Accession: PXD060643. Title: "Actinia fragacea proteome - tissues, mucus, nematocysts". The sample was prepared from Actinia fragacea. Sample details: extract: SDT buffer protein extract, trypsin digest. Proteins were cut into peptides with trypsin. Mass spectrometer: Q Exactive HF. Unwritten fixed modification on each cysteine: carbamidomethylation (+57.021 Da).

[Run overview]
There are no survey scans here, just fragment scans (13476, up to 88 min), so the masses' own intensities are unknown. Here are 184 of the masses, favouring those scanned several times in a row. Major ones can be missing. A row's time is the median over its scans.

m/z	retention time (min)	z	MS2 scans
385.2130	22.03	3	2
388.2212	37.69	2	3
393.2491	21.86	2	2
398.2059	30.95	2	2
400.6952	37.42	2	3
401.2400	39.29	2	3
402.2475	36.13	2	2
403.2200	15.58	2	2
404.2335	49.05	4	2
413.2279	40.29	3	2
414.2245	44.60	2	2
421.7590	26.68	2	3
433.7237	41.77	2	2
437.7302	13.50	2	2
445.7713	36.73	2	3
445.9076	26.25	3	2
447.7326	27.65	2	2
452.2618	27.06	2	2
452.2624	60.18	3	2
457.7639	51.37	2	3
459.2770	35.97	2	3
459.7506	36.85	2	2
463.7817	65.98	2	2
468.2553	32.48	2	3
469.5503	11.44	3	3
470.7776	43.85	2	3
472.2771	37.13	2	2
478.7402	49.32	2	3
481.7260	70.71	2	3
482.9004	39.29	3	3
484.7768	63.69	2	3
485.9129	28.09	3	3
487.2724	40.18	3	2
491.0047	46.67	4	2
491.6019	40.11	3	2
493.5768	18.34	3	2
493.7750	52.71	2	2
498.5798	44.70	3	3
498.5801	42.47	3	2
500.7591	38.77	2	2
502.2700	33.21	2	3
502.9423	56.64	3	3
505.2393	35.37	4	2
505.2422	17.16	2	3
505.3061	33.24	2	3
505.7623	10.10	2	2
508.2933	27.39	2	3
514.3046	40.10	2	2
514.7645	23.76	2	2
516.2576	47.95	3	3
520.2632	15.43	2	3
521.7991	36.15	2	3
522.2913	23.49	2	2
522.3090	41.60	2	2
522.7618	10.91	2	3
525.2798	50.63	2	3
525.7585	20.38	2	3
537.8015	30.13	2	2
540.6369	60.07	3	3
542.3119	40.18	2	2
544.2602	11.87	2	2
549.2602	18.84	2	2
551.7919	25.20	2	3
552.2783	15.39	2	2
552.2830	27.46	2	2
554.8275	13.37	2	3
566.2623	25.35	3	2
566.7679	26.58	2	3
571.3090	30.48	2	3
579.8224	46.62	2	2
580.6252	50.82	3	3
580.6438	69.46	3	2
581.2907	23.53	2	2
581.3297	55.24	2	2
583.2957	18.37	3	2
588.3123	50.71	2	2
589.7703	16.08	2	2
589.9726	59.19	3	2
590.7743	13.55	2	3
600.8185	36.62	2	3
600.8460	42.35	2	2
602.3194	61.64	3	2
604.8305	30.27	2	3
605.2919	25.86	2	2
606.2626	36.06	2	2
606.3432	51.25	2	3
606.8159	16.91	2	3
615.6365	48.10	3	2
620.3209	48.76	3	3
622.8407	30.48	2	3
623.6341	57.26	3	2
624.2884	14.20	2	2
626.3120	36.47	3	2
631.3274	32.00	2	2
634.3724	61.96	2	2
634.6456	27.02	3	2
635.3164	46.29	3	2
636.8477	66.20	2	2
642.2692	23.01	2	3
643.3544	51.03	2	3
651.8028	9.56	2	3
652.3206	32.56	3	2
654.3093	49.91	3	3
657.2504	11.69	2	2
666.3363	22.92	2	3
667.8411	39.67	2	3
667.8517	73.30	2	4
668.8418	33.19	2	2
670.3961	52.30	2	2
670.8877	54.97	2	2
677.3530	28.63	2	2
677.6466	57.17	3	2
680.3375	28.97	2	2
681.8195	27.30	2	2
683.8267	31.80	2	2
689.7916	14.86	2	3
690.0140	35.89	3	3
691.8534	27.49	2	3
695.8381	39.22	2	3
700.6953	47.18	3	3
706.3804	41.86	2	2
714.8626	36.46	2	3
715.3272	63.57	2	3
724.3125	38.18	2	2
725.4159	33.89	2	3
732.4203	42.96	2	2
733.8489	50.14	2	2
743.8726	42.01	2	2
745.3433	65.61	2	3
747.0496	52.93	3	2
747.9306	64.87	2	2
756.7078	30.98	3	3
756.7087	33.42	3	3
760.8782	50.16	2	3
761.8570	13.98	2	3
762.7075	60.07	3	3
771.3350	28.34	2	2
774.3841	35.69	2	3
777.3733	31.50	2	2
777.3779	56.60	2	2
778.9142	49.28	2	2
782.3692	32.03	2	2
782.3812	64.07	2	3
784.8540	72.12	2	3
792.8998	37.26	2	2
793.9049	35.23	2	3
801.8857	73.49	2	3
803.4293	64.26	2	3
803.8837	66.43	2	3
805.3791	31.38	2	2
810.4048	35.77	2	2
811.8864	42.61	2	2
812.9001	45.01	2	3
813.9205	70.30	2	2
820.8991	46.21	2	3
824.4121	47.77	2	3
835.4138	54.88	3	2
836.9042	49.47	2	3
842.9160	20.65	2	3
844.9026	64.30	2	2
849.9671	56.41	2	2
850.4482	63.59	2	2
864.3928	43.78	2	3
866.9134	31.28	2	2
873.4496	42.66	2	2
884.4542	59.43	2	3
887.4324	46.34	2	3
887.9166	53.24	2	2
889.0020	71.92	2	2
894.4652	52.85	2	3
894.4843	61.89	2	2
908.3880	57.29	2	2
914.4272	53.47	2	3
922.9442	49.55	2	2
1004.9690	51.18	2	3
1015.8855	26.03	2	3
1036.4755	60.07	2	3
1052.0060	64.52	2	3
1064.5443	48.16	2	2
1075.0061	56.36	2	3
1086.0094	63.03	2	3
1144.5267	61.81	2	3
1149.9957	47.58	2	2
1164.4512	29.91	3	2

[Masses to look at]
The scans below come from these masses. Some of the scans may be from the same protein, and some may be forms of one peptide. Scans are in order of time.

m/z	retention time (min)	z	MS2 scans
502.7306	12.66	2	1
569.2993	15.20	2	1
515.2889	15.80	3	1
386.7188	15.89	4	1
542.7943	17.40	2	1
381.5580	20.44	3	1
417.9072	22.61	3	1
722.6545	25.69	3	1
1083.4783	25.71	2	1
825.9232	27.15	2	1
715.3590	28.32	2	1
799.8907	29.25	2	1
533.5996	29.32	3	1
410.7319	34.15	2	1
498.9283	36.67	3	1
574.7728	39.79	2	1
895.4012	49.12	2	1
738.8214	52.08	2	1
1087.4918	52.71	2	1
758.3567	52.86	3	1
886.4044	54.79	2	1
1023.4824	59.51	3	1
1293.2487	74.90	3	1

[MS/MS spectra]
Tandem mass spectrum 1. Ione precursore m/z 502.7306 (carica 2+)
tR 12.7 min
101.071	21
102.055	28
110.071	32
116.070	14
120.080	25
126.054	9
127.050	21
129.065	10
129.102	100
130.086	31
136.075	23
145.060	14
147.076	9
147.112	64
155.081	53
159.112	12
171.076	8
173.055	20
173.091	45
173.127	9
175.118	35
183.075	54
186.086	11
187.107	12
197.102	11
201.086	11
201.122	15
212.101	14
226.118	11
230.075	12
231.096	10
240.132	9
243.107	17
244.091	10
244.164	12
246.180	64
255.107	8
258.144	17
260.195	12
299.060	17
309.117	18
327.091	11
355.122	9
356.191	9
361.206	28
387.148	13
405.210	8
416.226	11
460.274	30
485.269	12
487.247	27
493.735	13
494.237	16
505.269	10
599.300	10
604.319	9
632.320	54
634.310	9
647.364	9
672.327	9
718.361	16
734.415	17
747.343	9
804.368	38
Leading candidate: EAGDGDVDVK (0.99)
Source protein: Filamin-A-like (LOC116305872, A0A6P8IWE9, Actinia tenebrosa)
Interpreted peaks: 129.102 y1-H2O, 147.112 y1, 246.180 y2, 632.320 y6, 183.075 b2-H2O, 173.091 a2, 804.368 y8, 130.086 y1-NH3, 460.274 y4, 102.055 a1, 361.206 y3, 387.148 internal DGDV, 230.075 internal GDG, 201.086 b2, 244.091 internal AGD, 355.122 b4-H2O, 747.343 y7

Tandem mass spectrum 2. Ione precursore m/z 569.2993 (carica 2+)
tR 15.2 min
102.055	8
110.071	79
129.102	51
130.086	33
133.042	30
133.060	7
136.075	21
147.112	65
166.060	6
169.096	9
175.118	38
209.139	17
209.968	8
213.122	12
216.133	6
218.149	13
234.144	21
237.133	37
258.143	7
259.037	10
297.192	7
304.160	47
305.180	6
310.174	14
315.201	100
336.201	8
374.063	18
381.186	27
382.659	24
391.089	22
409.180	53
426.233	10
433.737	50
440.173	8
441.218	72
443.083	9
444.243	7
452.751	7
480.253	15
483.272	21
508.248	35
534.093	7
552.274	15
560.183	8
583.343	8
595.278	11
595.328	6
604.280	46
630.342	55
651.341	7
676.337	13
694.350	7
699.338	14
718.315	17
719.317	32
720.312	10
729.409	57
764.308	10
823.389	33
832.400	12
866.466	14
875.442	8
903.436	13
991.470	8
Leading candidate: GDVHVSVEPAK (0.99)
Source protein: Filamin-A-like (LOC116305872, A0A6P8IWE9, Actinia tenebrosa)
Interpreted peaks: 315.201 y3, 110.071 imm H, 147.112 y1, 729.409 y7, 630.342 y6, 409.180 b4, 129.102 y1-H2O, 433.737 y8 2+, 237.133 internal VH, 508.248 b5, 130.086 y1-NH3, 823.389 b8, 381.186 a4, 483.272 y9 2+, 209.139 internal VH-CO, 480.253 a5, 866.466 y8, 218.149 y2, 676.337 b7-H2O, 595.278 b6, 426.233 y4-H2O, 169.096 internal PA, 991.470 b10, 102.055 imm E, 336.201 internal VHV, 297.192 y3-H2O, 444.243 y4, 694.350 b7

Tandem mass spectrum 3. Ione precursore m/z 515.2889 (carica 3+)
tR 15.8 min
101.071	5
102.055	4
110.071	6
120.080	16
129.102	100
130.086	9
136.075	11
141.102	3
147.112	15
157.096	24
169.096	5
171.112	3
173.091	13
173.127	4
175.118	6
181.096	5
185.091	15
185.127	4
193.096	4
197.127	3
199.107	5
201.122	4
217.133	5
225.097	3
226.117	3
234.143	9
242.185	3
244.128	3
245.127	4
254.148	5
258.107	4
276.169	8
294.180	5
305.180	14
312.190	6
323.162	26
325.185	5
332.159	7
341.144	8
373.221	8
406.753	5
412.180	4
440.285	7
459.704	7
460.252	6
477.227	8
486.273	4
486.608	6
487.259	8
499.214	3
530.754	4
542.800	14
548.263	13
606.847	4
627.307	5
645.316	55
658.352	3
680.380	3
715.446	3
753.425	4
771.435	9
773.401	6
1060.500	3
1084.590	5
Leading candidate: SPFKPTIKPAGDASK (0.99)
Source protein: Filamin-A-like (LOC116305872, A0A6P8IWE9, Actinia tenebrosa)
Interpreted peaks: 129.102 y1-H2O, 645.316 y7, 323.162 y7 2+, 157.096 a2, 120.080 imm F, 147.112 y1, 185.091 b2, 542.800 y11 2+, 305.180 y3, 548.263 y6, 234.143 y2, 771.435 b7, 130.086 y1-NH3, 276.169 internal FK, 341.144 internal PAGD, 477.227 y5, 373.221 internal PFK, 332.159 b3, 440.285 internal KPTI, 460.252 b4, 312.190 internal PTI, 486.608 y14 3+ iso1, 627.307 y7-H2O, 294.180 internal PTI-H2O, 169.096 internal PA, 199.107 internal PT, 181.096 internal PT-H2O, 1084.590 y11, 217.133 internal PF-CO, 486.273 y14 3+, 412.180 internal PAGDA, 606.847 y12 2+, 753.425 b7-H2O, 245.127 internal PF, 226.117 internal PAG, 242.185 internal IK, 141.102 internal PA-CO, 171.112 internal PT-CO, 499.214 internal PAGDAS, 658.352 b6, 680.380 y13 2+

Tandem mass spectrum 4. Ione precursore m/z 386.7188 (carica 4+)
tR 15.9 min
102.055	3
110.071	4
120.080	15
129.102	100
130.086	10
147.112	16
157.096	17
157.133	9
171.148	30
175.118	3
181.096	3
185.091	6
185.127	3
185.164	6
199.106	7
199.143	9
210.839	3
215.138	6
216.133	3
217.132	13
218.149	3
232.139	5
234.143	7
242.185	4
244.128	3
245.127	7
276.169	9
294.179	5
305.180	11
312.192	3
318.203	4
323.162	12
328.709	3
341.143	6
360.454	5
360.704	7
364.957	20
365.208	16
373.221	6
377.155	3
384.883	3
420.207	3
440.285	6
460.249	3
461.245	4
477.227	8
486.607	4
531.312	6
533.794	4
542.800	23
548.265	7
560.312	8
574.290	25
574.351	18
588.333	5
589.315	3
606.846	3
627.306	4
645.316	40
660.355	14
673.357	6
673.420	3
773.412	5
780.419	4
Same neutral mass as scan 3, at another charge and at about the same time. The peaks in common include that scan's y2, y3, y5, y6, y7, y7 2+, y11 2+ and y12 2+.
Leading candidate: SPFKPTIKPAGDASK (0.99)
Source protein: Filamin-A-like (LOC116305872, A0A6P8IWE9, Actinia tenebrosa)
Interpreted peaks: 129.102 y1-H2O, 645.316 y7, 542.800 y11 2+, 364.957 y14 4+, 157.096 a2, 147.112 y1, 365.208 y14 4+ iso1, 120.080 imm F, 323.162 y7 2+, 305.180 y3, 130.086 y1-NH3, 477.227 y5, 234.143 y2, 548.265 y6, 440.285 internal KPTI, 185.091 b2, 373.221 internal PFK, 341.143 internal PAGD, 773.412 y8, 294.179 internal PTI-H2O, 627.306 y7-H2O, 533.794 y11-H2O 2+, 216.133 y2-H2O, 460.249 b4, 420.207 y4, 312.192 internal PTI, 606.846 y12 2+

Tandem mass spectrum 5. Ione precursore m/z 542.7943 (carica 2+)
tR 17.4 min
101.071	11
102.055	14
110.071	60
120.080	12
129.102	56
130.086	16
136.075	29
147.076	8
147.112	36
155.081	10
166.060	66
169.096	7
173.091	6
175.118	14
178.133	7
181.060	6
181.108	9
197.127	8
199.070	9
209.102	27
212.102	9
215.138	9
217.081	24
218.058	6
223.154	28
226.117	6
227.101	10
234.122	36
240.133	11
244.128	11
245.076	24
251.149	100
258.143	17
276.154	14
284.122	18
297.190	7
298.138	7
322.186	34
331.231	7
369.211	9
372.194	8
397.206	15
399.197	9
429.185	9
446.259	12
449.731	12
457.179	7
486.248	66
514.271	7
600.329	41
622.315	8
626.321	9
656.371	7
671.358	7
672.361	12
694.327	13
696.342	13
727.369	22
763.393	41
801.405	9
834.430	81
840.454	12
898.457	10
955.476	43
Leading candidate: IHAYGPGLEK (0.99)
Source protein: Filamin-A-like (LOC116305872, A0A6P8IWE9, Actinia tenebrosa)
Interpreted peaks: 251.149 b2, 834.430 y8, 486.248 y9 2+, 110.071 imm H, 129.102 y1-H2O, 600.329 y6, 763.393 y7, 147.112 y1, 322.186 b3, 136.075 imm Y, 223.154 a2, 209.102 internal HA, 258.143 y2-H2O, 130.086 y1-NH3, 397.206 internal PGLE, 102.055 imm E, 276.154 y2, 696.342 b7, 446.259 y4, 155.081 internal GP, 212.102 internal GPG, 429.185 internal HAYG, 181.108 internal HA-CO

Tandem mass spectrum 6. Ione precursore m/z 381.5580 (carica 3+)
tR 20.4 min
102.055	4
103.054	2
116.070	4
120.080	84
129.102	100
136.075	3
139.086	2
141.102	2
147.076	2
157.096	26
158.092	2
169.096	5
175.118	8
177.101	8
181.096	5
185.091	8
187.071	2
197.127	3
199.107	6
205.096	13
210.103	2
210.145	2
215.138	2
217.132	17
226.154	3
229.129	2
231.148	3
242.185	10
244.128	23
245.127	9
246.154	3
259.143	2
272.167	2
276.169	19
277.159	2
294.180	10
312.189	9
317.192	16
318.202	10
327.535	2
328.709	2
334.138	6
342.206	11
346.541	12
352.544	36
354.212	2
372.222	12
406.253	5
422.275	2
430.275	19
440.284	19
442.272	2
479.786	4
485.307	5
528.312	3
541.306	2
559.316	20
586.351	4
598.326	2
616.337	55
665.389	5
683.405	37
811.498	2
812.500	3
Compared with scan 3, this peptide measures about 401.19 Da lighter. Shared peaks include that scan's b2. Moved by the same mass, divided by the ion's charge: that scan's y6 to 147.076 (y2 here), y7 to 244.128 (y3 here), y11 to 683.405 (y7 here), y11 2+ to 342.206 (y7 2+ here), y12 2+ to 406.253 (y8 2+ here).
Leading candidate: SPFKPTIKPAG (0.99)
Source protein: Filamin-A-like (LOC116305872, A0A6P8IWE9, Actinia tenebrosa)
Interpreted peaks: 120.080 imm F, 683.405 y7, 352.544 y10 3+, 157.096 a2, 244.128 y3, 440.284 internal KPTI, 372.222 y4, 342.206 y7 2+, 294.180 internal PTI-H2O, 312.189 internal PTI, 185.091 b2, 406.253 y8 2+, 485.307 y5, 665.389 y7-H2O, 586.351 y6, 479.786 y9 2+, 528.312 y10 2+, 147.076 y2, 811.498 y8, 354.212 y4-H2O

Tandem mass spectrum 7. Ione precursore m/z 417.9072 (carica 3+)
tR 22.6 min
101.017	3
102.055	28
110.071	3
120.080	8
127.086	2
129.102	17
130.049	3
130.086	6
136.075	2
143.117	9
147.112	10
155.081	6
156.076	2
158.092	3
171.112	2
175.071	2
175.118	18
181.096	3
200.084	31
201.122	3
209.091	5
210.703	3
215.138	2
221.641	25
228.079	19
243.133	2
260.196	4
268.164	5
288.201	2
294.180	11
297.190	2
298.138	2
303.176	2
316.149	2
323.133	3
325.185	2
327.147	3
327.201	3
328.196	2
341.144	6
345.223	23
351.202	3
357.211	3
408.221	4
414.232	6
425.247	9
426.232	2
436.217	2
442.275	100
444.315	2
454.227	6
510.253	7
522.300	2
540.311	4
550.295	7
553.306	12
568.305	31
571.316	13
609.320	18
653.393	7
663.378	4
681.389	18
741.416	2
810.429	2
Leading candidate: KVEGPGIEPGIR (0.99)
Source protein: Filamin-A-like (LOC116305872, A0A6P8IWE9, Actinia tenebrosa)
Interpreted peaks: 442.275 y4, 568.305 b6, 102.055 imm E, 221.641 y4 2+, 345.223 y3, 175.118 y1, 681.389 b7, 571.316 y5, 553.306 y5-H2O, 425.247 y4-NH3, 143.117 internal GI-CO, 653.393 a7, 550.295 b6-H2O, 341.144 internal EGPG, 155.081 internal GP, 414.232 b4, 268.164 internal PGI, 663.378 b7-H2O, 540.311 a6, 357.211 b3, 158.092 y1-NH3, 810.429 b8, 325.185 internal GPGI, 171.112 internal GI, 288.201 y2, 215.138 internal IE-CO, 243.133 internal IE, 741.416 y7, 328.196 y3-NH3, 127.086 internal GP-CO

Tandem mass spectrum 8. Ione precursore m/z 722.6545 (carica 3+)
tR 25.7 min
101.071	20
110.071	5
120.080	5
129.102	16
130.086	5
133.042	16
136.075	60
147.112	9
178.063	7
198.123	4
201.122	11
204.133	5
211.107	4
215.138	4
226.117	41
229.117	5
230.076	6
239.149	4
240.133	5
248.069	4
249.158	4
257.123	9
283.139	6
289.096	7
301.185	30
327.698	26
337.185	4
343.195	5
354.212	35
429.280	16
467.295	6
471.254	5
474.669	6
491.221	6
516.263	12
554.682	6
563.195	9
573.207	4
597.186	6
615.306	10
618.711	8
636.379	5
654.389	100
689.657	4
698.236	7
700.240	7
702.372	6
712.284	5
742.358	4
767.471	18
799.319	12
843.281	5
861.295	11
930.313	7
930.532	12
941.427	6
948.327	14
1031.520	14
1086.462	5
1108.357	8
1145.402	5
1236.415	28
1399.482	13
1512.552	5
Leading candidate: DNDDHTYSCQYLPQKPGK (0.99)
Source protein: Filamin-A-like (LOC116305872, A0A6P8IWE9, Actinia tenebrosa)
Interpreted peaks: 654.389 y6, 136.075 imm Y, 226.117 internal PQ, 354.212 internal PQK, 301.185 y3, 1236.415 b10, 327.698 y6 2+, 101.071 imm Q, 767.471 y7, 133.042 imm C(cam), 129.102 y1-H2O, 429.280 y4, 948.327 b8, 1399.482 b11, 930.532 y8, 861.295 b7, 147.112 y1, 1108.357 b9, 618.711 b10 2+, 930.313 b8-H2O, 698.236 b6, 289.096 internal CQ, 700.240 b11 2+, 554.682 b9 2+, 474.669 b8 2+, 230.076 b2, 467.295 internal LPQK, 597.186 b5, 204.133 y2, 1512.552 b12, 110.071 imm H, 843.281 b7-H2O, 130.086 y1-NH3, 248.069 internal SC, 198.123 internal PQ-CO

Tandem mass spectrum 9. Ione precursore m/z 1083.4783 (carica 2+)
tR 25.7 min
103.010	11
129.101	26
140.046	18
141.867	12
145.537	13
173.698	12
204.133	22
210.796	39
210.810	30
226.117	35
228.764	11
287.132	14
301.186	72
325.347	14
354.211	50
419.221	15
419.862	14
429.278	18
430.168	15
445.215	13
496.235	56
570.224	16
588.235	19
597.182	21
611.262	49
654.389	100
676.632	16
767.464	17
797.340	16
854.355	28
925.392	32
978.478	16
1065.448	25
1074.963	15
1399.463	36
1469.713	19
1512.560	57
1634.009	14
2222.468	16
The same neutral mass as scan 8, in a different charge state and at about the same time. The peaks in common include that scan's b5, b11, b12, y2, y3, y4, y6 and y7.
Leading candidate: DNDDHTYSCQYLPQKPGK (0.90)
Source protein: Filamin-A-like (LOC116305872, A0A6P8IWE9, Actinia tenebrosa)
Interpreted peaks: 654.389 y6, 301.186 y3, 1512.560 b12, 354.211 internal PQK, 1399.463 b11, 129.101 y1-H2O, 204.133 y2, 597.182 b5, 429.278 y4, 767.464 y7, 1074.963 precursor-NH3 2+

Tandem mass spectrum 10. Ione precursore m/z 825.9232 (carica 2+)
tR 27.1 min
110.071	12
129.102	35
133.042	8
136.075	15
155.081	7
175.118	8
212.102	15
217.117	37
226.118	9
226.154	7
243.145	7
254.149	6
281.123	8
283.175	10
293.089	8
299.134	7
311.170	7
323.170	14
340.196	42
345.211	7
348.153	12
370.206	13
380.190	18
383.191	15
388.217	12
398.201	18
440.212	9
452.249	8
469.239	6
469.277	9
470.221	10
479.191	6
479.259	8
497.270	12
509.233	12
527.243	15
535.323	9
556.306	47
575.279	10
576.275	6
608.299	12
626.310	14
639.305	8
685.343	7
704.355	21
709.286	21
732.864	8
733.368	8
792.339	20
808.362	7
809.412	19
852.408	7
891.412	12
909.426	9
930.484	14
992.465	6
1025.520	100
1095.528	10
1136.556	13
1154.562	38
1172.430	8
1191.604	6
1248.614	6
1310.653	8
Leading candidate: VSGPGVEPSGVEPNKPT (0.99)
Source protein: Filamin-A-like (LOC116305872, A0A6P8IWE9, Actinia tenebrosa)
Interpreted peaks: 1025.520 y10, 556.306 y5, 340.196 internal PNK, 1154.562 y11, 217.117 y2, 704.355 y14 2+, 380.190 b5-H2O, 398.201 b5, 212.102 internal PN, 383.191 internal PGVE, 626.310 b7, 323.170 b4-H2O, 1136.556 y11-H2O, 370.206 a5, 608.299 b7-H2O, 497.270 b6, 1095.528 b12, 470.221 internal PSGVE, 469.277 a6, 226.118 b3-H2O, 440.212 internal VEPN, 733.368 y15 2+ iso1, 732.864 y15 2+, 479.259 b6-H2O, 1310.653 y13, 345.211 y3, 311.170 internal GPGV, 155.081 internal GP, 685.343 y6, 226.154 internal KP, 243.145 internal NK, 299.134 internal SGPG, 254.149 internal PGV, 469.239 internal EPNK

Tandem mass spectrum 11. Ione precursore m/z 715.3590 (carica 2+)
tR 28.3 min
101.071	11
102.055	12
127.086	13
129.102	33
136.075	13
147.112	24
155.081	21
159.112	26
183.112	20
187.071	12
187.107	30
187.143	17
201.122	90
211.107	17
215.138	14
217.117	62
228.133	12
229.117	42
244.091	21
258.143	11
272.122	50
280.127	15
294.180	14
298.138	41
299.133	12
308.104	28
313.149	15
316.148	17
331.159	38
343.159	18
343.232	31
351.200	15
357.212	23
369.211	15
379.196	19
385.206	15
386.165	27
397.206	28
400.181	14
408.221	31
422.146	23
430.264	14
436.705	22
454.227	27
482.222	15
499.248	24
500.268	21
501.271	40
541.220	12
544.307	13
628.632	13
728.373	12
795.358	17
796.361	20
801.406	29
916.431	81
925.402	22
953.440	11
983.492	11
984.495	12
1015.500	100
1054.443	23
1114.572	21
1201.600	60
Leading candidate: EVSVVDEQNSPVK (0.99)
Source protein: Filamin-A-like (LOC116305872, A0A6P8IWE9, Actinia tenebrosa)
Interpreted peaks: 1015.500 y9, 201.122 a2, 916.431 y8, 1201.600 y11, 229.117 b2, 298.138 b3-H2O, 129.102 y1-H2O, 343.232 y3, 801.406 y7, 397.206 b4-H2O, 499.248 y9-H2O 2+, 147.112 y1, 1114.572 y10, 211.107 b2-H2O, 316.148 b3, 430.264 y4, 544.307 y5, 102.055 a1, 299.133 internal NSP, 101.071 imm Q

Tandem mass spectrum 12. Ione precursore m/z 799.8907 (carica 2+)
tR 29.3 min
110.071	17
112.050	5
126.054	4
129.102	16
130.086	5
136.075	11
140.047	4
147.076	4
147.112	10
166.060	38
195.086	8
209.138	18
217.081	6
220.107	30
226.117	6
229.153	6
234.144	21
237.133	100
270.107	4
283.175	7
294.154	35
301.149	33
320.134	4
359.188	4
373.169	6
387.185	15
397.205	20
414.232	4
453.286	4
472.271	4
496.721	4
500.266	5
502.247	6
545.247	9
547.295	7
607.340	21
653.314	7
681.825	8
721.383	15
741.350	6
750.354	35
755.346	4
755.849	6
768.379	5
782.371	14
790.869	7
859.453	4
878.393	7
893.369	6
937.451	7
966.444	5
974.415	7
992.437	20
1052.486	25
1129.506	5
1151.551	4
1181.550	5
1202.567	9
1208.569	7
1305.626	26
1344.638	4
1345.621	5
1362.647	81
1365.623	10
Leading candidate: VHGPGVDTDNPLYSK (0.99)
Source protein: Filamin-A-like (LOC116305872, A0A6P8IWE9, Actinia tenebrosa)
Interpreted peaks: 237.133 b2, 1362.647 y13, 294.154 b3, 750.354 y14 2+, 1305.626 y12, 1052.486 y9, 234.144 y2, 607.340 y5, 992.437 b10, 397.205 y3, 209.138 a2, 110.071 imm H, 129.102 y1-H2O, 721.383 y6, 136.075 imm Y, 147.112 y1, 1365.623 b13, 1202.567 b12, 545.247 b11 2+, 681.825 y13 2+, 195.086 internal HG, 937.451 y8, 1208.569 y11, 653.314 y12 2+, 878.393 b9, 547.295 b6, 217.081 internal DT, 373.169 internal GVDT, 741.350 y14-H2O 2+, 1345.621 y13-NH3, 130.086 y1-NH3, 1344.638 y13-H2O, 1151.551 y10, 496.721 b10 2+

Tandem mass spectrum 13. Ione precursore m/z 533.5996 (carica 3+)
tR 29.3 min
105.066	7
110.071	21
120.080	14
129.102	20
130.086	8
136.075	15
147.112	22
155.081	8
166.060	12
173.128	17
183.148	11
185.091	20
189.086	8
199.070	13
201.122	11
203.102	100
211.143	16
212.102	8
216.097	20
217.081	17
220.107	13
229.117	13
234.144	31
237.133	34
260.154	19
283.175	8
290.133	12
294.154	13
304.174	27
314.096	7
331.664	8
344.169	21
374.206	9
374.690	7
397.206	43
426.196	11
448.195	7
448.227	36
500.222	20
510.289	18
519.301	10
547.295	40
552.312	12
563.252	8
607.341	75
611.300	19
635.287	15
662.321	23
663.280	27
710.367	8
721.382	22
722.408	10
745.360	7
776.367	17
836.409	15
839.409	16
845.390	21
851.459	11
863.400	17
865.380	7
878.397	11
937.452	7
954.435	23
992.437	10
Same neutral mass as scan 12, at another charge and at about the same time. Shared peaks include scan 12's b9, b10, y1, y2, y3, y5, y6 and y8.
Leading candidate: VHGPGVDTDNPLYSK (0.99)
Source protein: Filamin-A-like (LOC116305872, A0A6P8IWE9, Actinia tenebrosa)
Interpreted peaks: 607.341 y5, 397.206 y3, 547.295 b6, 448.227 b5, 237.133 b2, 234.144 y2, 304.174 y5 2+, 662.321 b7, 721.382 y6, 147.112 y1, 110.071 imm H, 129.102 y1-H2O, 510.289 y4, 217.081 internal DT, 211.143 internal PL, 136.075 imm Y, 836.409 y7, 294.154 b3, 199.070 internal DT-H2O, 878.397 b9, 183.148 internal PL-CO, 519.301 a6, 992.437 b10, 374.206 internal PLY, 155.081 internal GP, 212.102 internal NP, 130.086 y1-NH3, 189.086 internal DT-CO, 331.664 b7 2+, 745.360 b8-H2O, 937.452 y8

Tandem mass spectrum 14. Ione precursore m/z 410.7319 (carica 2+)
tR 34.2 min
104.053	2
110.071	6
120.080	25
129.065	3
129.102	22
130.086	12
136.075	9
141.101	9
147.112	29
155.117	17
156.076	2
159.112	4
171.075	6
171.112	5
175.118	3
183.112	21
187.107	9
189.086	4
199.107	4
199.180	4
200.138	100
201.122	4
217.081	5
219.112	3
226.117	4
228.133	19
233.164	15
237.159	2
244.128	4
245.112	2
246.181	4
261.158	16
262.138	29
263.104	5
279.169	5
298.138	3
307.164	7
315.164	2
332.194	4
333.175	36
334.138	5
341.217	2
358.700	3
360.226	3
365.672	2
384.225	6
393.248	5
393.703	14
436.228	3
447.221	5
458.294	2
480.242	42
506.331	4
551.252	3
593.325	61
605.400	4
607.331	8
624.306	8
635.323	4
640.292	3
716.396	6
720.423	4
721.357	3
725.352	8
Leading candidate: NILFADK (0.98)
Source protein: Filamin-A-like (LOC116305872, A0A6P8IWE9, Actinia tenebrosa)
Interpreted peaks: 200.138 a2, 593.325 y5, 480.242 y4, 333.175 y3, 262.138 y2, 147.112 y1, 120.080 imm F, 129.102 y1-H2O, 228.133 b2, 261.158 internal LF, 233.164 internal LF-CO, 130.086 y1-NH3, 447.221 internal LFAD, 334.138 internal FAD, 244.128 y2-H2O, 332.194 internal LFA, 219.112 internal FA, 341.217 b3, 245.112 y2-NH3, 315.164 y3-H2O

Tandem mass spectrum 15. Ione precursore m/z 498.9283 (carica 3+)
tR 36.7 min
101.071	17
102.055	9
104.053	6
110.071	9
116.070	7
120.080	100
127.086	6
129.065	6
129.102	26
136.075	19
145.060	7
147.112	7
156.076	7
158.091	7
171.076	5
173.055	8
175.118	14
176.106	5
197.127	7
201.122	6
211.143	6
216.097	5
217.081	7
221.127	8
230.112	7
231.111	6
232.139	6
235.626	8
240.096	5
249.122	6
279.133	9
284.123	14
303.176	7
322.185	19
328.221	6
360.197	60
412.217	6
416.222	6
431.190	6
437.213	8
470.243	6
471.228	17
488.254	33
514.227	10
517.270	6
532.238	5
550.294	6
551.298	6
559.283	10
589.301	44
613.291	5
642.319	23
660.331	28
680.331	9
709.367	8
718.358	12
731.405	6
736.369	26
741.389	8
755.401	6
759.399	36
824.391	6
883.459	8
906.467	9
Leading candidate: KPADFTVFTQGAGR (0.99)
Source protein: Filamin-A-like (LOC116305872, A0A6P8IWE9, Actinia tenebrosa)
Interpreted peaks: 120.080 imm F, 360.197 y4, 589.301 y6, 759.399 b7, 488.254 y5, 660.331 b6, 736.369 y7, 642.319 b6-H2O, 471.228 y5-NH3, 101.071 imm Q, 284.123 internal PAD, 175.118 y1, 718.358 y7-H2O, 559.283 b5, 906.467 b8, 221.127 internal FT-CO, 741.389 b7-H2O, 230.112 internal TQ, 303.176 y3, 158.091 y1-NH3, 412.217 b4, 201.122 internal TV, 249.122 internal FT, 129.065 internal GA, 431.190 internal PADF, 232.139 y2, 231.111 internal FT-H2O, 731.405 a7, 532.238 internal PADFT

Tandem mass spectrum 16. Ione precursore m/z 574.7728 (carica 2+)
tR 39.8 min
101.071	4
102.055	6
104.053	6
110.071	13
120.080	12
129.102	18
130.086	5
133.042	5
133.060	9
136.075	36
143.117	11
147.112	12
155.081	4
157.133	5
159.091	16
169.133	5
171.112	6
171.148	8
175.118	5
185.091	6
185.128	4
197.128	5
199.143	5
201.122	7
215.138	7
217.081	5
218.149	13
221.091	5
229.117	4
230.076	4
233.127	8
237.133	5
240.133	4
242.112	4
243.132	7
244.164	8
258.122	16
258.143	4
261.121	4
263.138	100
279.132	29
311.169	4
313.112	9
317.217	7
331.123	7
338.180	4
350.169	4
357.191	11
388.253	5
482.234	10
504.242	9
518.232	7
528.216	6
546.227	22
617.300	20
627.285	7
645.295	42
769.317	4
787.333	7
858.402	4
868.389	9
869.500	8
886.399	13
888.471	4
Leading candidate: YGSTHVPGSPF (0.99)
Source protein: Filamin-A-like (LOC116305872, A0A6P8IWE9, Actinia tenebrosa)
Interpreted peaks: 263.138 y2, 645.295 b6, 136.075 imm Y, 546.227 b5, 617.300 a6, 110.071 imm H, 886.399 b9, 120.080 imm F, 868.389 b9-H2O, 504.242 y5, 627.285 b6-H2O, 518.232 a5, 528.216 b5-H2O, 185.091 internal SP, 237.133 internal HV, 197.128 internal VP, 169.133 internal VP-CO, 221.091 b2, 242.112 internal PGS, 155.081 internal PG, 858.402 a9, 338.180 internal THV, 350.169 y3

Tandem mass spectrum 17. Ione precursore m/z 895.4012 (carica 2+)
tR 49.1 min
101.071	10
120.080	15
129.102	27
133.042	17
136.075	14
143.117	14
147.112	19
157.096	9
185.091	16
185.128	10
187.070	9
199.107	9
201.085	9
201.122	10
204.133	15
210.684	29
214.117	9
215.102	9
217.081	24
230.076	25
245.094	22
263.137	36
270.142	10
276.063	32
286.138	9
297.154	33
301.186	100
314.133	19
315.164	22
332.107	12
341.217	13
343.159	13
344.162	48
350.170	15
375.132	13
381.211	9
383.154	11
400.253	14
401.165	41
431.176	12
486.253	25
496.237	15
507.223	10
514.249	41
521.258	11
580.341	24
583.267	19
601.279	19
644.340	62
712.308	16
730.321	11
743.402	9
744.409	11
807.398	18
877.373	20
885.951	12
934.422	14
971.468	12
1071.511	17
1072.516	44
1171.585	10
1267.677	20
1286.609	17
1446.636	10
Leading candidate: GDGICDVTYYPM[+15.9949]VPGK selected as M+2 (0.75) / GDGICDVTYYP[+15.9949]MVPGK selected as M+2 (0.10)
Source protein: Filamin-A-like (LOC116305872, A0A6P8IWE9, Actinia tenebrosa)
Interpreted peaks, assuming the first: 301.186 y3, 644.340 y6, 344.162 internal PM[+15.9949]V, 1072.516 y9 iso1, 129.102 y1-H2O, 230.076 b3, 580.341 y6-CH4SO, 315.164 a4, 147.112 y1, 807.398 y7, 1071.511 y9, 133.042 imm C(cam), 204.133 y2, 136.075 imm Y, 400.253 y4, 343.159 b4, 375.132 internal CDV, 744.409 y7-CH4SO iso1, 507.223 internal YPM[+15.9949]V, 743.402 y7-CH4SO, 286.138 internal DGI

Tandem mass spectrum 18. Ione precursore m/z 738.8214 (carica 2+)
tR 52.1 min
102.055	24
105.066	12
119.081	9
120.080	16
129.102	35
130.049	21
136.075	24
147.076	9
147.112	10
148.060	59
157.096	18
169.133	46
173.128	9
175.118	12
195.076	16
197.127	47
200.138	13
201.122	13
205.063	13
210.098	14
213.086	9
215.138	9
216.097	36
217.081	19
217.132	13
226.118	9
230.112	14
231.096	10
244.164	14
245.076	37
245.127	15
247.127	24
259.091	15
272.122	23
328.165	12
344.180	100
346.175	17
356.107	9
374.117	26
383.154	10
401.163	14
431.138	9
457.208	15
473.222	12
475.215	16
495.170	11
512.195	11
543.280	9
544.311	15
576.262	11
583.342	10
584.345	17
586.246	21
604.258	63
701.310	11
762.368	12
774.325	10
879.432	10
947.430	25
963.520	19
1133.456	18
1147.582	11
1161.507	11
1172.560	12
Leading candidate: GVDEEPFTEEPVE (0.99)
Source protein: Filamin-A-like (LOC116305872, A0A6P8IWE9, Actinia tenebrosa)
Interpreted peaks: 344.180 y3, 604.258 internal PFTEE, 148.060 y1, 129.102 a2, 374.117 internal DEE, 947.430 y8, 247.127 y2, 102.055 imm E, 272.122 b3, 130.049 y1-H2O, 157.096 b2, 1133.456 b10, 346.175 internal PFT, 475.215 internal EPFT, 120.080 imm F, 401.163 b4, 473.222 y4, 328.165 internal PFT-H2O, 701.310 internal PFTEEP, 512.195 b5-H2O, 383.154 b4-H2O, 774.325 b7, 356.107 internal DEE-H2O

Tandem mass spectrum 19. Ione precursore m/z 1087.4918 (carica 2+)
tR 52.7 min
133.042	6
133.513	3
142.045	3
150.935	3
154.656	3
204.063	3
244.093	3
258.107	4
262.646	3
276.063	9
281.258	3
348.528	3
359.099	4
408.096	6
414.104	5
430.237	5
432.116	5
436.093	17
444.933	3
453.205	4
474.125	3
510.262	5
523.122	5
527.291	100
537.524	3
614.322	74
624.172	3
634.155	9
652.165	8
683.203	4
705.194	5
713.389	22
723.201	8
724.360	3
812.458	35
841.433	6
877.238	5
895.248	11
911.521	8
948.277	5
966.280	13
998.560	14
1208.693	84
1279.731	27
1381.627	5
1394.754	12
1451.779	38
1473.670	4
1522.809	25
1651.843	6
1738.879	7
Leading candidate: CDCSEAGDAPLSVVVSPPTGR (0.99)
Source protein: Filamin-A-like (LOC116305872, A0A6P8IWE9, Actinia tenebrosa)
Interpreted peaks: 527.291 y5, 1208.693 y12, 614.322 y6, 1451.779 y15, 812.458 y8, 1279.731 y13, 1522.809 y16, 713.389 y7, 436.093 b3, 998.560 y10, 966.280 b9, 1394.754 y14, 895.248 b8, 634.155 b5-H2O, 276.063 b2, 652.165 b5, 911.521 y9, 723.201 b6, 1738.879 y18, 133.042 a1, 1651.843 y17, 408.096 a3, 705.194 b6-H2O, 523.122 b4, 430.237 y4, 948.277 b9-H2O, 877.238 b8-H2O, 510.262 y5-NH3, 258.107 internal EAG, 624.172 a5, 244.093 internal AGD

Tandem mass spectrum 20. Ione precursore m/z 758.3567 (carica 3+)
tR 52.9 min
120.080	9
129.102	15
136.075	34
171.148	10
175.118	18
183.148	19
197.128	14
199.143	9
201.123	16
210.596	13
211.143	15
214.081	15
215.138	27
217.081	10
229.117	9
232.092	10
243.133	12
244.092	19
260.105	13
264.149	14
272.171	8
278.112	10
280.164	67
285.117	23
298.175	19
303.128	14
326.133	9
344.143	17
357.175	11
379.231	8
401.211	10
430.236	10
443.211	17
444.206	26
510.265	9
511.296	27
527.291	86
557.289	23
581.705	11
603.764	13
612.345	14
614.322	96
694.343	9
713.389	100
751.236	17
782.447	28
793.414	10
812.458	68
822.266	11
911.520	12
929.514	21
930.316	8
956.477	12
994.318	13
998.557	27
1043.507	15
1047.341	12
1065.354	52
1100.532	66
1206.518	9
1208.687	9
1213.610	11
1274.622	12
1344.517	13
Against scan 19, this peptide measures about 99.08 Da heavier. Shared peaks include scan 19's y4, y5, y6, y7, y8, y9, y10 and y12. Shifted by that mass: that scan's b5 to 751.236 (b6 here), b6 to 822.266 (b7 here), b8 to 994.318 (b9 here), b9 to 1065.354 (b10 here).
Leading candidate: VCDCSEAGDAPLSVVVSPPTGR (0.99)
Source protein: Filamin-A-like (LOC116305872, A0A6P8IWE9, Actinia tenebrosa)
Interpreted peaks: 713.389 y7, 614.322 y6, 527.291 y5, 812.458 y8, 280.164 internal PLS-H2O, 1065.354 b10, 998.557 y10, 183.148 internal PL-CO, 298.175 internal PLS, 244.092 internal AGD, 175.118 y1, 751.236 b6, 201.123 internal LS, 211.143 internal PL, 264.149 y5 2+, 1344.517 b13-H2O, 994.318 b9, 260.105 b2, 911.520 y9, 1047.341 b10-H2O, 822.266 b7, 217.081 internal SE, 430.236 y4, 171.148 internal VV-CO, 510.265 y5-NH3, 1208.687 y12, 199.143 internal VV

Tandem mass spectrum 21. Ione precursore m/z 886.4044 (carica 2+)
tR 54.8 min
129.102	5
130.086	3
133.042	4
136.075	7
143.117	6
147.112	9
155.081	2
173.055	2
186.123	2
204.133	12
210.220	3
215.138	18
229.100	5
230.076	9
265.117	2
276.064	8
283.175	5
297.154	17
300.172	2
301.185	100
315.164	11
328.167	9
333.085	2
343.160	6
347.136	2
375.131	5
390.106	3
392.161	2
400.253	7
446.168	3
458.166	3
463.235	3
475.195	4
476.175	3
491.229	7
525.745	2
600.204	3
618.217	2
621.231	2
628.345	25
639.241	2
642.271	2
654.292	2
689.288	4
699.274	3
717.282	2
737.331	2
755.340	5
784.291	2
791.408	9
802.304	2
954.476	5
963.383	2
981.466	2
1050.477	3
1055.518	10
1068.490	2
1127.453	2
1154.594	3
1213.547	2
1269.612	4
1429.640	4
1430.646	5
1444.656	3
Leading candidate: GDGICDVTYYPMVPGK (0.99)
Source protein: Filamin-A-like (LOC116305872, A0A6P8IWE9, Actinia tenebrosa)
Interpreted peaks: 301.185 y3, 628.345 y6, 204.133 y2, 315.164 a4, 1055.518 y9, 230.076 b3, 147.112 y1, 791.408 y7, 328.167 internal PMV, 276.064 internal CD, 400.253 y4, 491.229 internal YPMV, 136.075 imm Y, 343.160 b4, 375.131 internal CDV, 283.175 y3-H2O, 229.100 internal PM, 1430.646 y12 iso1, 954.476 y8, 129.102 y1-H2O, 1429.640 y12, 133.042 imm C(cam), 1269.612 y11, 689.288 a7, 600.204 b6-H2O, 446.168 internal DGIC, 699.274 b7-H2O, 476.175 internal CDVT, 1154.594 y10, 130.086 y1-NH3, 392.161 internal YPM, 618.217 b6, 155.081 internal PG, 717.282 b7, 173.055 b2, 186.123 y2-H2O, 963.383 b9-H2O, 265.117 internal TY

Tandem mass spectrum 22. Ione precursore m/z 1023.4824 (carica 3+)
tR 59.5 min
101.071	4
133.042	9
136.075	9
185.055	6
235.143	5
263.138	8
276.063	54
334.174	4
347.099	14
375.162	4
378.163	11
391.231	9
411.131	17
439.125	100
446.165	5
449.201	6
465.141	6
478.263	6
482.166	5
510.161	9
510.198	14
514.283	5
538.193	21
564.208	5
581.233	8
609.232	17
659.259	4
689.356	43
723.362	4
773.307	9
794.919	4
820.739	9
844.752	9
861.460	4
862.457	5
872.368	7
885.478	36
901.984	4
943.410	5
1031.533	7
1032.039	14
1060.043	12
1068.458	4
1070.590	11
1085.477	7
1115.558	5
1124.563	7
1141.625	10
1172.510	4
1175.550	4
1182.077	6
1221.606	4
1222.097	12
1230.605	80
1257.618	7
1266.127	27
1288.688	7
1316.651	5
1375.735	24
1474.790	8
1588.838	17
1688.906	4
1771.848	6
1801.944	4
Leading candidate: CDYVAPDEGPYNVNVSFAGKPVPNSPFK (0.99)
Source protein: Filamin-A-like (LOC116305872, A0A6P8IWE9, Actinia tenebrosa)
Interpreted peaks: 439.125 b3, 1230.605 y23 2+, 276.063 b2, 689.356 y6, 885.478 y8, 1266.127 y24 2+, 1375.735 y13, 538.193 b4, 609.232 b5, 411.131 a3, 1588.838 y15, 510.198 a4, 1032.039 y19 2+ iso1, 1222.097 y23-NH3 2+, 1060.043 y20 2+, 378.163 internal DYV, 1070.590 y10, 1141.625 y11, 136.075 imm Y, 391.231 y3, 133.042 a1, 1474.790 y14, 581.233 a5, 263.138 internal YV, 1257.618 y24-NH3 2+, 1288.688 y12, 1031.533 y19 2+, 1124.563 y21 2+, 1182.077 y22 2+, 449.201 internal DYVA, 478.263 y4, 1115.558 y21-H2O 2+, 235.143 internal YV-CO, 1801.944 y17, 1221.606 y23-H2O 2+, 375.162 internal PYN, 659.259 internal PDEGPY, 334.174 internal YVA, 794.919 y15 2+

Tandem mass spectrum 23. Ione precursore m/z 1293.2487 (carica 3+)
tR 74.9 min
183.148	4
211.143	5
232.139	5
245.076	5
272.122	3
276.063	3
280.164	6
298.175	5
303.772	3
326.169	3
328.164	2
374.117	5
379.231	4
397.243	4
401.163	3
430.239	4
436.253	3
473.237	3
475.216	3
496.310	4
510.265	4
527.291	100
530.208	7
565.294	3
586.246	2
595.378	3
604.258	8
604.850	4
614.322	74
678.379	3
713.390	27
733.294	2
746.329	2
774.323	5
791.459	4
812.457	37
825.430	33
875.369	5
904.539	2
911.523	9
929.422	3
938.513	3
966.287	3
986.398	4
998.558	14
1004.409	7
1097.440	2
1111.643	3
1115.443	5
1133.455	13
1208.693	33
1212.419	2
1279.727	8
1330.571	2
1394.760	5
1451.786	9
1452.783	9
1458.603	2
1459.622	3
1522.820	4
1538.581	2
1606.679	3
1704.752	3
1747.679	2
Compared with scan 20, this peptide measures about 1604.68 Da heavier. The peaks in common include that scan's y4, y5, y6, y7, y8, y9, y10 and y12.
Leading candidate: GVDEEPFTEEPVEFVCDCSEAGDAPLSVVVSPPTGR (0.99)
Source protein: Filamin-A-like (LOC116305872, A0A6P8IWE9, Actinia tenebrosa)
Interpreted peaks: 527.291 y5, 614.322 y6, 812.457 y8, 1208.693 y12, 713.390 y7, 998.558 y10, 1133.455 b10, 1452.783 y15 iso1, 911.523 y9, 1451.786 y15, 604.258 internal PFTEE, 1279.727 y13, 1004.409 b9, 530.208 b5, 280.164 internal PLS-H2O, 1115.443 b10-H2O, 245.076 internal DE, 211.143 internal PL, 374.117 internal DEE, 774.323 b7, 232.139 y2, 875.369 b8, 298.175 internal PLS, 1394.760 y14, 496.310 internal PLSVV, 183.148 internal PL-CO, 510.265 y5-NH3, 604.850 y12 2+, 430.239 y4, 1522.820 y16, 986.398 b9-H2O, 397.243 internal PLSV, 595.378 internal PLSVVV, 475.216 internal EPFT, 473.237 internal PVEF, 1111.643 y11, 1704.752 b15, 326.169 internal EPV, 276.063 internal CD, 401.163 b4, 272.122 b3, 746.329 a7

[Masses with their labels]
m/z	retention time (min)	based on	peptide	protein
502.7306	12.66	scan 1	EAGDGDVDVK	Filamin-A-like (A0A6P8IWE9)
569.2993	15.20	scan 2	GDVHVSVEPAK	Filamin-A-like (A0A6P8IWE9)
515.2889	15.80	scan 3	SPFKPTIKPAGDASK	Filamin-A-like (A0A6P8IWE9)
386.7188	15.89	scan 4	SPFKPTIKPAGDASK	Filamin-A-like (A0A6P8IWE9)
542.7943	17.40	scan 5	IHAYGPGLEK	Filamin-A-like (A0A6P8IWE9)
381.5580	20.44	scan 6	SPFKPTIKPAG	Filamin-A-like (A0A6P8IWE9)
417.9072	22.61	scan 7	KVEGPGIEPGIR	Filamin-A-like (A0A6P8IWE9)
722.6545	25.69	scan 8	DNDDHTYSCQYLPQKPGK	Filamin-A-like (A0A6P8IWE9)
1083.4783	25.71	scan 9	DNDDHTYSCQYLPQKPGK	Filamin-A-like (A0A6P8IWE9)
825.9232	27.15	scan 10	VSGPGVEPSGVEPNKPT	Filamin-A-like (A0A6P8IWE9)
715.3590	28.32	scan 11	EVSVVDEQNSPVK	Filamin-A-like (A0A6P8IWE9)
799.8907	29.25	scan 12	VHGPGVDTDNPLYSK	Filamin-A-like (A0A6P8IWE9)
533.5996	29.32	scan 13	VHGPGVDTDNPLYSK	Filamin-A-like (A0A6P8IWE9)
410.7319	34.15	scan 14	NILFADK	Filamin-A-like (A0A6P8IWE9)
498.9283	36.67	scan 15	KPADFTVFTQGAGR	Filamin-A-like (A0A6P8IWE9)
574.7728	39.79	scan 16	YGSTHVPGSPF	Filamin-A-like (A0A6P8IWE9)
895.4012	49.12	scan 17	GDGICDVTYYPM[+15.9949]VPGK selected as M+2 (site uncertain)	Filamin-A-like (A0A6P8IWE9)
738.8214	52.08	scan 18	GVDEEPFTEEPVE	Filamin-A-like (A0A6P8IWE9)
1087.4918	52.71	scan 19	CDCSEAGDAPLSVVVSPPTGR	Filamin-A-like (A0A6P8IWE9)
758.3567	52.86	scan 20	VCDCSEAGDAPLSVVVSPPTGR	Filamin-A-like (A0A6P8IWE9)
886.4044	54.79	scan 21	GDGICDVTYYPMVPGK	Filamin-A-like (A0A6P8IWE9)
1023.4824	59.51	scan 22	CDYVAPDEGPYNVNVSFAGKPVPNSPFK	Filamin-A-like (A0A6P8IWE9)
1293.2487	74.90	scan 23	GVDEEPFTEEPVEFVCDCSEAGDAPLSVVVSPPTGR	Filamin-A-like (A0A6P8IWE9)

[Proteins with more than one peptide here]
- Scans 1, 2, 3, 4, 5, 6, 7, 8, 9, 10, 11, 12, 13, 14, 15, 16, 17, 18, 19, 20, 21, 22 and 23: 19 peptides of Filamin-A-like (LOC116305872, A0A6P8IWE9, Actinia tenebrosa). These scans cover residues 285-298, 319-336, 563-572, 611-626, 682-691, 819-825, 846-857, 877-889, 918-928, 943-959, 971-981, 1002-1029, 1231-1245, 1334-1369 and 1409-1423 of its 2923 residues.